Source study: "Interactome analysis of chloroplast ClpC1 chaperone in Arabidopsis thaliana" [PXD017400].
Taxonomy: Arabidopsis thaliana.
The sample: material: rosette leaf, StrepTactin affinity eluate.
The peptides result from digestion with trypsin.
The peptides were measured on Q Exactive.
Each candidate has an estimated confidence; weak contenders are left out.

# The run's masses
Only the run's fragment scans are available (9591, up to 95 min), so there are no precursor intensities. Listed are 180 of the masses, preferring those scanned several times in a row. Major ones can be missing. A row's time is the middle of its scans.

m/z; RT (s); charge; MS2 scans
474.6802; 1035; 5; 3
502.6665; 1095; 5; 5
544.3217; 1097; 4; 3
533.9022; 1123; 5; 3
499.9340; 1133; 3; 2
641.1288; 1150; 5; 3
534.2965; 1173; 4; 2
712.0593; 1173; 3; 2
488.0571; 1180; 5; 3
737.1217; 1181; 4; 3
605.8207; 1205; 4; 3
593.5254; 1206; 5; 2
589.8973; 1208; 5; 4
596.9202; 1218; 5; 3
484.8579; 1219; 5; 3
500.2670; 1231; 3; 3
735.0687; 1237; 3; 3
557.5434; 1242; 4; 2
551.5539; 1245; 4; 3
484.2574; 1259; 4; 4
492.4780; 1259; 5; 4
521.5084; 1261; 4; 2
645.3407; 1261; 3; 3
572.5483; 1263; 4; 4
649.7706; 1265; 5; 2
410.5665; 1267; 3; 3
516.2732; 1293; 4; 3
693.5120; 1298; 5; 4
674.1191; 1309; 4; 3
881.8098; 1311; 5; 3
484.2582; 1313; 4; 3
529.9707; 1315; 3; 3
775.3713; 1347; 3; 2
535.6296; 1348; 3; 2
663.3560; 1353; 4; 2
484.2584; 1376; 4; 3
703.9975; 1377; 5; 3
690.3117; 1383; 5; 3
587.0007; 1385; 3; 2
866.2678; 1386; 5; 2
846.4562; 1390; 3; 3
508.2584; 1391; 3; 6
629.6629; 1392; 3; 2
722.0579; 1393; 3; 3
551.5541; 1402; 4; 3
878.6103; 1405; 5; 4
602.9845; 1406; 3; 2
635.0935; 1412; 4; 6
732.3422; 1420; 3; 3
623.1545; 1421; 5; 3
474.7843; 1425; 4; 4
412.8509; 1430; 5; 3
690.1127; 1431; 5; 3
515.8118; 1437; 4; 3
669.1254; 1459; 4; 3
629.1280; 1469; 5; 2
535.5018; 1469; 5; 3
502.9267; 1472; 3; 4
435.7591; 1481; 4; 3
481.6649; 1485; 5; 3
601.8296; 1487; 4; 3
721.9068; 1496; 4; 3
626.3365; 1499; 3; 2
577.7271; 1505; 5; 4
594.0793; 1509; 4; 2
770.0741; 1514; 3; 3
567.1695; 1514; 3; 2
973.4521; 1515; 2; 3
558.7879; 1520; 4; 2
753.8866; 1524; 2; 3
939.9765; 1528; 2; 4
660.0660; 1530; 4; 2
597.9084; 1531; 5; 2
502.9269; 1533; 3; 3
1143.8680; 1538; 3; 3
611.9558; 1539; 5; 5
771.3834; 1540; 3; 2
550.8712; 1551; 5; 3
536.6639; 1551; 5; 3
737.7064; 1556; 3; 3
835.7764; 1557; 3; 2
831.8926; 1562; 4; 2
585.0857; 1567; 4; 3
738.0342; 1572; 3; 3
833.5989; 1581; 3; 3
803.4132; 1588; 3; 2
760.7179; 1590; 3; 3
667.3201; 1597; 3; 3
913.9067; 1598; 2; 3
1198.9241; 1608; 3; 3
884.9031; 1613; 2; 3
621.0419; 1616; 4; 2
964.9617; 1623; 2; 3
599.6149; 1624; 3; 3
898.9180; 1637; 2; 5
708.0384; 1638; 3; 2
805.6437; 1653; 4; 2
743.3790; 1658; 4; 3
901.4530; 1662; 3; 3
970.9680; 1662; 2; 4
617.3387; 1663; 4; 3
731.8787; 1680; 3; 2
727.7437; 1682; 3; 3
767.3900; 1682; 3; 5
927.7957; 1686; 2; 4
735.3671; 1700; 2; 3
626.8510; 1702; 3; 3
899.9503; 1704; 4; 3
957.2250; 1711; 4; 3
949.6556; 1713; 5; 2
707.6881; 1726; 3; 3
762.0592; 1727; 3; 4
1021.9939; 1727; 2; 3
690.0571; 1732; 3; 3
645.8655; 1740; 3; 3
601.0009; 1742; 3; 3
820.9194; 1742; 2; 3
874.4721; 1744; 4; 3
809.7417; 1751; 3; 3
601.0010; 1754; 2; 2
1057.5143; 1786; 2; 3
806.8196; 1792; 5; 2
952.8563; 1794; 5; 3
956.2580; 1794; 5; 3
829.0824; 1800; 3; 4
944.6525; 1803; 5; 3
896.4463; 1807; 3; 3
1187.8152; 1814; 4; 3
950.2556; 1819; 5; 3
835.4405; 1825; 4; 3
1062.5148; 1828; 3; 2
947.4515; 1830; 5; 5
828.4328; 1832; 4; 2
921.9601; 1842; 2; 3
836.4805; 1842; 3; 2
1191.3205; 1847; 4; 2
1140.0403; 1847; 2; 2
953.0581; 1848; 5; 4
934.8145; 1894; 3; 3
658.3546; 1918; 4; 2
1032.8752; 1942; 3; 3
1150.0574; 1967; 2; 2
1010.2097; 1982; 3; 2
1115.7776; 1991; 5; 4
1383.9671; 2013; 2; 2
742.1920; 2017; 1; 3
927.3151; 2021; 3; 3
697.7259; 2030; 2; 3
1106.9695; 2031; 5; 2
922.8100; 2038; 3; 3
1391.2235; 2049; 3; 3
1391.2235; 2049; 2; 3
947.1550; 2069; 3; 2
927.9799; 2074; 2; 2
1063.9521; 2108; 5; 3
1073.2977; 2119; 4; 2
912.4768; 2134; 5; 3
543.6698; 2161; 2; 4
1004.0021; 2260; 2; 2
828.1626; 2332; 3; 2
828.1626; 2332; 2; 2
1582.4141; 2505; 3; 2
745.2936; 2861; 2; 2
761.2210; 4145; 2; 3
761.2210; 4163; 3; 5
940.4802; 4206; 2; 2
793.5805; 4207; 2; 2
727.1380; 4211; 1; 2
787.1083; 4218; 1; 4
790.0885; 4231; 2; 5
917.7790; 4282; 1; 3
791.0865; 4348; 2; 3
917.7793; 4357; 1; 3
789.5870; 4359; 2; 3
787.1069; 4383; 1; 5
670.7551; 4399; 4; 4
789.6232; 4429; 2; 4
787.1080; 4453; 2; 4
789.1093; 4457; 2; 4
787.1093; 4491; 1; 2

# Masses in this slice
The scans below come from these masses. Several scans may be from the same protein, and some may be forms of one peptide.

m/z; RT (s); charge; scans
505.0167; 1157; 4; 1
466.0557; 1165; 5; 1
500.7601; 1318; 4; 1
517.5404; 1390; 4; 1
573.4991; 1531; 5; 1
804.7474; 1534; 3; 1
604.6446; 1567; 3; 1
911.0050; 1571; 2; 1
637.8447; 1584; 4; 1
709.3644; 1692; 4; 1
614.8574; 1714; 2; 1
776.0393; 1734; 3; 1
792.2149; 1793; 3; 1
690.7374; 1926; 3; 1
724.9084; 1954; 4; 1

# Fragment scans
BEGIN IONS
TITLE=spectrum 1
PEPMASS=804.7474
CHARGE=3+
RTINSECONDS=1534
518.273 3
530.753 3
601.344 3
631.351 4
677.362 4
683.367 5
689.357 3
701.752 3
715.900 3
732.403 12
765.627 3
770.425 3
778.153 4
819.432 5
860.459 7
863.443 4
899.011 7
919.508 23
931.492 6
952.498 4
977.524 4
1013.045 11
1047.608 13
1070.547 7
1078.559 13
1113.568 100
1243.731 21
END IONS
Top hit: SVSDADIRKYQAFAQTLQQSR
P(correct): 0.90
Close rivals: none in contention
From: Cell division control protein 48 homolog A (CDC48A, P54609) (or a close relative)
What each peak is: 1113.568 y19++, 919.508 y15++, 1078.559 y9, 732.403 y6, 860.459 y7, 931.492 y8, 631.351 y5, 518.273 y4

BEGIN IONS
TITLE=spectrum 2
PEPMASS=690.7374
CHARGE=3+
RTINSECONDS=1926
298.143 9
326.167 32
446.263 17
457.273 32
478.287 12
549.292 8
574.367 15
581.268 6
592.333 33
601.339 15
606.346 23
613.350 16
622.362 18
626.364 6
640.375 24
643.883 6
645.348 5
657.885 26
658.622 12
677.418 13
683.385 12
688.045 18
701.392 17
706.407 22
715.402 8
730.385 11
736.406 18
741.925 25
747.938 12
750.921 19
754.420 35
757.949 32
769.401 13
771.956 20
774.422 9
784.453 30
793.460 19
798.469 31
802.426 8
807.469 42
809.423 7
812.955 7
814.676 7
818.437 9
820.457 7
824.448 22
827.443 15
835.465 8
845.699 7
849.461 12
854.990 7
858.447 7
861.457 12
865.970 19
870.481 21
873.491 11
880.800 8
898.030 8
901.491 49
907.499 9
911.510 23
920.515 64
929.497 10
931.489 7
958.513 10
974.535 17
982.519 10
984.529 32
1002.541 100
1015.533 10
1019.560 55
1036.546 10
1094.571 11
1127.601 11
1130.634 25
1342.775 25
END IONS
Top hit: ELRQLNFTKIVSLAPEVL
P(correct): 0.99
Close rivals: none in contention
From: Large ribosomal subunit protein uL14c (rpl14, P56792)
What each peak is: 1002.541 b8, 920.515 b16++, 901.491 b7, 807.469 b14++, 754.420 b6, 984.529 b8-H2O, 457.273 y4, 798.469 b14-H2O++, 1342.775 b11, 1130.634 b9, 640.375 b5, 911.510 b16-H2O++, 706.407 b12-H2O++, 771.956 b13++, 736.406 b6-H2O, 622.362 b10++, 974.535 a8, 613.350 b10-H2O++, 873.491 a7, 715.402 b12++

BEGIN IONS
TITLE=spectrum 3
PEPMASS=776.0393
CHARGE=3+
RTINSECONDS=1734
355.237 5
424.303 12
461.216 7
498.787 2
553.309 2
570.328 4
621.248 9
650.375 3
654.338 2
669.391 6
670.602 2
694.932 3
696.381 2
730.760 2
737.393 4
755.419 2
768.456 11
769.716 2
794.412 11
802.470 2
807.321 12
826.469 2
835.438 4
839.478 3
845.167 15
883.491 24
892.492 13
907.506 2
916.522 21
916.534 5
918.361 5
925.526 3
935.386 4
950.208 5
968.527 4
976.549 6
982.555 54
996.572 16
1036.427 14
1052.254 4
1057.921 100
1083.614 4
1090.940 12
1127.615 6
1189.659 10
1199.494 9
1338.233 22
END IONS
Top hit: AAGEKLVVLDMYTQWC[Carbamidomethyl]GPC[Carbamidomethyl]K
P(correct): 0.98
Close rivals: none in contention
From: Thioredoxin F1, chloroplastic (At3g02730, Q9XFH8)
What each peak is: 996.572 b10, 1036.427 y8, 807.321 y6, 768.456 b8, 621.248 y5, 1199.494 y9, 461.216 y4, 1127.615 b11, 669.391 b7, 918.361 y7-NH3, 935.386 y7, 570.328 b6, 498.787 b10++

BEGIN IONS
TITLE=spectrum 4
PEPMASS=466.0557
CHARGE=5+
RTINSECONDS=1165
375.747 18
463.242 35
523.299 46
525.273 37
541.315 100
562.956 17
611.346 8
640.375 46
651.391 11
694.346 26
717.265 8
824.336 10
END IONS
Top hit: VRLGDVISVHQC[Carbamidomethyl]PDVKYGKR
P(correct): 0.90
Close rivals: none in contention
From: Cell division control protein 48 homolog A (CDC48A, P54609) (or a close relative)
What each peak is: 541.315 b5, 523.299 y4, 640.375 b6, 525.273 y13+++, 463.242 y11+++, 694.346 y11++, 562.956 y14+++, 651.391 y5

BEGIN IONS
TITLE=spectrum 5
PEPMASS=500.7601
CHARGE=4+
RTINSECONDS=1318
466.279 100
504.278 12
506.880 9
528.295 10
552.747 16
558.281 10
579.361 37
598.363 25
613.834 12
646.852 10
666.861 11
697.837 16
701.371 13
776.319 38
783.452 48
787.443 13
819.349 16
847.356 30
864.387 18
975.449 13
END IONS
Top hit: [Gln->pyro-Glu]-QC[Carbamidomethyl]FRSNAKEIGFIKYR
P(correct): 0.90
Close rivals: none in contention
From: Small ribosomal subunit protein uS14z/uS14y/uS14x (RPS29A, Q680P8)
What each peak is: 466.279 y3, 783.452 y6, 776.319 b6, 579.361 y4, 847.356 b7, 552.747 b9++, 975.449 b8

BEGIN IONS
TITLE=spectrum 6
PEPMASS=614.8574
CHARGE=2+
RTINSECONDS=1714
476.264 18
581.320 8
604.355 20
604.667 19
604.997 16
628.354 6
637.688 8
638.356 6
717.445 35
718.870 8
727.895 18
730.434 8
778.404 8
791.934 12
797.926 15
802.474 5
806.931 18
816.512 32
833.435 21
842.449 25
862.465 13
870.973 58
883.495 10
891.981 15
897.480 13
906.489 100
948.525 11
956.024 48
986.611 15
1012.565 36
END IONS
Top hit: [Acetyl]-AEGLVLKGIMR
P(correct): 0.99
Close rivals: none in contention
From: Small ribosomal subunit protein RACK1x (RACK1C, Q9LV28)
What each peak is: 717.445 y6, 816.512 y7, 604.355 y5, 476.264 y4, 986.611 y9

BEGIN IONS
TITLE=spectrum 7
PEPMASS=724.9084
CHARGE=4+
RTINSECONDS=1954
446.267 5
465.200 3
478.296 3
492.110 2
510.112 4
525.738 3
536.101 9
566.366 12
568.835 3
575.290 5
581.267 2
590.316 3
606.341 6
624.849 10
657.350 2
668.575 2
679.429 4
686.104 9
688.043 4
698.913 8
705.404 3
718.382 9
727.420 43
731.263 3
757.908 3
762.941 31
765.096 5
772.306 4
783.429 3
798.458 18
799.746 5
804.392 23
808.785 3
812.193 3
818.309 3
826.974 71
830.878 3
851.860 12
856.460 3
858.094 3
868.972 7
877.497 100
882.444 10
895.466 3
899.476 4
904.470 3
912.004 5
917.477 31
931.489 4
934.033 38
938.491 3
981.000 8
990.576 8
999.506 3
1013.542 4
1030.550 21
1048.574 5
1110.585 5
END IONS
Top hit: [Acetyl]-ASYTPKNILITGAAGFIASHVANRLIR
P(correct): 0.80
Close rivals: ASYTPK[Acetyl]NILITGAAGFIASHVANRLIR (0.10)
Same sequence; the site is what is uncertain.
From: Trifunctional UDP-glucose 4,6-dehydratase/UDP-4-keto-6-deoxy-D-glucose 3,5-epimerase/UDP-4-keto-L-rhamnose-reductase RHM1 (RHM1, Q9SYM5)
What each peak is for the leading candidate: 877.497 y17++, 826.974 y16++, 727.420 y13++, 934.033 y18++, 917.477 b8, 762.941 y14++, 804.392 b7, 1030.550 b9, 798.458 y15++, 566.366 int PKNIL, 990.576 y19++, 698.913 y12++, 868.972 y17-NH3++, 899.476 b8-H2O, 1013.542 b9-NH3, 568.835 y10++, 465.200 b4

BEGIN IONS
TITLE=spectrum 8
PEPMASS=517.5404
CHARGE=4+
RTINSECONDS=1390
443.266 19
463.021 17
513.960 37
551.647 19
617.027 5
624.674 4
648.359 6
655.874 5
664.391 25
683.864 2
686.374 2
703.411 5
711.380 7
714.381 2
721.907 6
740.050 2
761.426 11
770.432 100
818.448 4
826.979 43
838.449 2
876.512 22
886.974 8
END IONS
Top hit: MSPVLPDNRLQIGKELTR
P(correct): 0.90
Close rivals: none in contention
From: Cell division protein FtsZ homolog 2-1, chloroplastic (FTSZ2-1, O82533)
What each peak is: 770.432 y13++, 826.979 y14++, 513.960 y13+++, 664.391 y11++, 876.512 y15++, 443.266 y11+++, 551.647 y14+++, 463.021 y16++++, 761.426 y13-H2O++, 711.380 b13++, 721.907 y12++, 703.411 y6, 655.874 y11-NH3++, 617.027 y16+++, 686.374 y6-NH3

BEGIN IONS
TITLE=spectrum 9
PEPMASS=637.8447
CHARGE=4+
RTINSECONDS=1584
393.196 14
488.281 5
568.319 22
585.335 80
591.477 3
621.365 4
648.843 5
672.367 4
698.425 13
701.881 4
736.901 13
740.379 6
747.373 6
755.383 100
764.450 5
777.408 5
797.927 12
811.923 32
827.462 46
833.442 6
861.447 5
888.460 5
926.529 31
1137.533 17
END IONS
Top hit: IMKPRPVSPEMQDIVELPEIAR
P(correct): 0.90
Close rivals: none in contention
From: DM2 domain-containing protein (At2g14880, A0A5S9WY68)
What each peak is: 755.383 b13++, 585.335 y5, 827.462 y7, 811.923 b14++, 926.529 y8, 568.319 b10++, 698.425 y6, 488.281 y4

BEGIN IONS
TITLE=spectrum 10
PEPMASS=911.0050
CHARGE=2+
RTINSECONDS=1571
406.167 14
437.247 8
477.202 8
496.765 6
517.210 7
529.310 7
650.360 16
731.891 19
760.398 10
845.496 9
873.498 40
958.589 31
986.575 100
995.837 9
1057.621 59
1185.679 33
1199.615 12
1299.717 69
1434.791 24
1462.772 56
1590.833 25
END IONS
Top hit: FVQRTQLIAQNYQVI
P(correct): 0.99
Close rivals: none in contention
From: Coatomer subunit delta (At5g05010, Q93Y22)
What each peak is: 986.575 b8, 1299.717 b11, 1057.621 b9, 1462.772 b12, 873.498 b7, 1185.679 b10, 1590.833 b13, 731.891 b12++, 650.360 b11++, 406.167 int QNY, 760.398 b6, 845.496 a7, 437.247 b7++, 529.310 b9++

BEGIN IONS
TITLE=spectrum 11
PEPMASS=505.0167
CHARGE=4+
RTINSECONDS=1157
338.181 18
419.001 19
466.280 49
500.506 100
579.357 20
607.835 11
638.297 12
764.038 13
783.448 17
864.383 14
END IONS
Against scan 5, the neutral mass is about 17.03 Da heavier. The peaks in common include scan 5's y3, y4 and y6. Moved by the same mass: that scan's b7 to 864.383.
Top hit: QC[Carbamidomethyl]FRSNAKEIGFIKYR
P(correct): 0.90
Close rivals: none in contention
From: Small ribosomal subunit protein uS14z/uS14y/uS14x (RPS29A, Q680P8)
What each peak is: 500.506 prec-H2O++++, 466.280 y3, 579.357 y4, 338.181 y2, 783.448 y6, 864.383 b7

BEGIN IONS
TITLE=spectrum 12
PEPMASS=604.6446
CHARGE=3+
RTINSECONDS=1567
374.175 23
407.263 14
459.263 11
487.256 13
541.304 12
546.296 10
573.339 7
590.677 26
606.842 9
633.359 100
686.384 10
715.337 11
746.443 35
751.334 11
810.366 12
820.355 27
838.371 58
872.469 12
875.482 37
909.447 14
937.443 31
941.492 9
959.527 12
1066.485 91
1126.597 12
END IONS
Top hit: SSFRESGSVEIPEFLK
P(correct): 0.90
Close rivals: none in contention
From: Cell division protein FtsZ homolog 2-1, chloroplastic (FTSZ2-1, O82533)
What each peak is: 633.359 y5, 1066.485 b10, 838.371 b8, 875.482 y7, 746.443 y6, 937.443 b9, 820.355 b8-H2O, 407.263 y3, 487.256 int IPEF, 751.334 b7

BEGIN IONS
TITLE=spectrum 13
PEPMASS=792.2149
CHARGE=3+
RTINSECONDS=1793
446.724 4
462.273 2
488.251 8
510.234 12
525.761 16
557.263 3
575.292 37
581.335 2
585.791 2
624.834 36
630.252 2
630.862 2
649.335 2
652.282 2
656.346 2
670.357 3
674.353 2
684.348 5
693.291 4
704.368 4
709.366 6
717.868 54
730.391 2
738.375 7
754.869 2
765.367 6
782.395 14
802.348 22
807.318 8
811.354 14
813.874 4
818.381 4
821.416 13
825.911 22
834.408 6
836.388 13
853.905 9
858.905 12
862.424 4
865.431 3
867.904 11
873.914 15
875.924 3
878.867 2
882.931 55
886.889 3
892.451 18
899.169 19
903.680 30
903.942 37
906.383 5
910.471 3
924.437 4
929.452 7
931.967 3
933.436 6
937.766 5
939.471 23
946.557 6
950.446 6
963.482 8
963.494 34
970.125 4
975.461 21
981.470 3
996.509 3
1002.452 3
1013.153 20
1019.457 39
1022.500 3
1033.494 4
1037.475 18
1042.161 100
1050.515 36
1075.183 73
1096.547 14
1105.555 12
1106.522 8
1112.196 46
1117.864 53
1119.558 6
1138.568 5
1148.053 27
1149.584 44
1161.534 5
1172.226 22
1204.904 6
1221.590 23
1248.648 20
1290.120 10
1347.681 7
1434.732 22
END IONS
Top hit: no reliable match

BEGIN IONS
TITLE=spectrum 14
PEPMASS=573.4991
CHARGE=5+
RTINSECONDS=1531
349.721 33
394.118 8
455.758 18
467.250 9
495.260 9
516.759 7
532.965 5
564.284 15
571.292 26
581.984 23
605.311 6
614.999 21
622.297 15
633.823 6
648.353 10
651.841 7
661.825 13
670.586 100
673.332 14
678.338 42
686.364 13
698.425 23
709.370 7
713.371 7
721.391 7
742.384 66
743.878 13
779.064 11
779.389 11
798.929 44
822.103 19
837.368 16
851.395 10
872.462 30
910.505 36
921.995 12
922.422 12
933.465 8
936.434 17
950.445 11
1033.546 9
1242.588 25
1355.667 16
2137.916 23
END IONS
Top hit: ALSEKYDDVVFLKLDCNPDNRPLAK
P(correct): 0.99
Close rivals: none in contention
From: Thioredoxin F1, chloroplastic (At3g02730, Q9XFH8)
What each peak is: 742.384 y13++, 798.929 y14++, 678.338 y12++, 910.505 y8, 349.721 y6++, 872.462 y15++, 1242.588 y11, 698.425 y6, 581.984 y15+++, 614.999 y16+++, 455.758 y8++, 1355.667 y12, 564.284 y10++, 686.364 y18+++, 922.422 b8, 921.995 y16++, 779.064 y20+++, 495.260 y13+++

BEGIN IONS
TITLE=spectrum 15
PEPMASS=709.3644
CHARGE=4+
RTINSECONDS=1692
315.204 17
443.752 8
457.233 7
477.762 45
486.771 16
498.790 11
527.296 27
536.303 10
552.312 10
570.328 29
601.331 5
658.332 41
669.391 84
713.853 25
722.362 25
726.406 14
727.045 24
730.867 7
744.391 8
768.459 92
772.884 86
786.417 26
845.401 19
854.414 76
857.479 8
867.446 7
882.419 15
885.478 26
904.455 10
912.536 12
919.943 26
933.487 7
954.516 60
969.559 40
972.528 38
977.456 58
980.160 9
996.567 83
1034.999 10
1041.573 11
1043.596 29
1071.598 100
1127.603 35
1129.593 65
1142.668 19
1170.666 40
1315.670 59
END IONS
Against scan 3, the neutral mass is about 508.33 Da heavier. Recurring here: scan 3's b6, b7, b8, b10, b10++ and b11. Shifted by that mass: scan 3's y4 to 969.559 (y9 here), y5 to 1129.593 (y10 here), y6 to 1315.670 (y11 here).
Top hit: AAGEKLVVLDMYTQWC[Carbamidomethyl]GPC[Carbamidomethyl]KVIAPK
P(correct): 0.99
Close rivals: none in contention
From: Thioredoxin F1, chloroplastic (At3g02730, Q9XFH8)
What each peak is: 768.459 b8, 772.884 y13++, 669.391 b7, 996.567 b10, 854.414 y14++, 1129.593 y10, 1315.670 y11, 977.456 y16++, 658.332 y11++, 969.559 y9, 1127.603 b11, 570.328 b6, 919.943 y15++, 713.853 y12-NH3++, 722.362 y12++, 845.401 y14-H2O++, 315.204 y3, 912.536 y8, 498.790 b10++, 552.312 b6-H2O, 457.233 b5

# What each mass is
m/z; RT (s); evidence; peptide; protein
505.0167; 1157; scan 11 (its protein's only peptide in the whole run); QC[Carbamidomethyl]FRSNAKEIGFIKYR; RPS29A (rests on one peptide)
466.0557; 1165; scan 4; VRLGDVISVHQC[Carbamidomethyl]PDVKYGKR; CDC48A (or a close relative)
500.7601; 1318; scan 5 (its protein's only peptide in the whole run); [Gln->pyro-Glu]-QC[Carbamidomethyl]FRSNAKEIGFIKYR; RPS29A (rests on one peptide)
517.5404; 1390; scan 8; MSPVLPDNRLQIGKELTR; FTSZ2-1
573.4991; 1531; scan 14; ALSEKYDDVVFLKLDCNPDNRPLAK; At3g02730
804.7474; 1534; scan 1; SVSDADIRKYQAFAQTLQQSR; CDC48A (or a close relative)
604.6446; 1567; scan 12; SSFRESGSVEIPEFLK; FTSZ2-1
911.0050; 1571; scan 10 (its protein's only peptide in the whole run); FVQRTQLIAQNYQVI; At5g05010 (rests on one peptide)
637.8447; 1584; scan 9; IMKPRPVSPEMQDIVELPEIAR; DM2 domain-containing protein (A0A5S9WY68)
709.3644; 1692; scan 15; AAGEKLVVLDMYTQWC[Carbamidomethyl]GPC[Carbamidomethyl]KVIAPK; At3g02730
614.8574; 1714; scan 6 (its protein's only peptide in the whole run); [Acetyl]-AEGLVLKGIMR; RACK1C (rests on one peptide)
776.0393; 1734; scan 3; AAGEKLVVLDMYTQWC[Carbamidomethyl]GPC[Carbamidomethyl]K; At3g02730
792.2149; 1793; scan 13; unassigned; -
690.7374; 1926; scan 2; ELRQLNFTKIVSLAPEVL; rpl14
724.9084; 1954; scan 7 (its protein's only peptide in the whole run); [Acetyl]-ASYTPKNILITGAAGFIASHVANRLIR (site uncertain); RHM1 (rests on one peptide)

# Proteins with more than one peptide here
- Scans 1 and 4: 2 peptides of Cell division control protein 48 homolog A (CDC48A, P54609). These scans cover residues 98-117 and 750-770 of its 809 residues. Each could also come from a close relative.
- Scans 3, 14 and 15: 3 peptides of Thioredoxin F1, chloroplastic (At3g02730, Q9XFH8). These scans cover residues 84-108 and 111-135 of its 178 residues.
- Scans 8 and 12: 2 peptides of Cell division protein FtsZ homolog 2-1, chloroplastic (FTSZ2-1, O82533). These scans cover residues 159-176 and 453-468 of its 478 residues.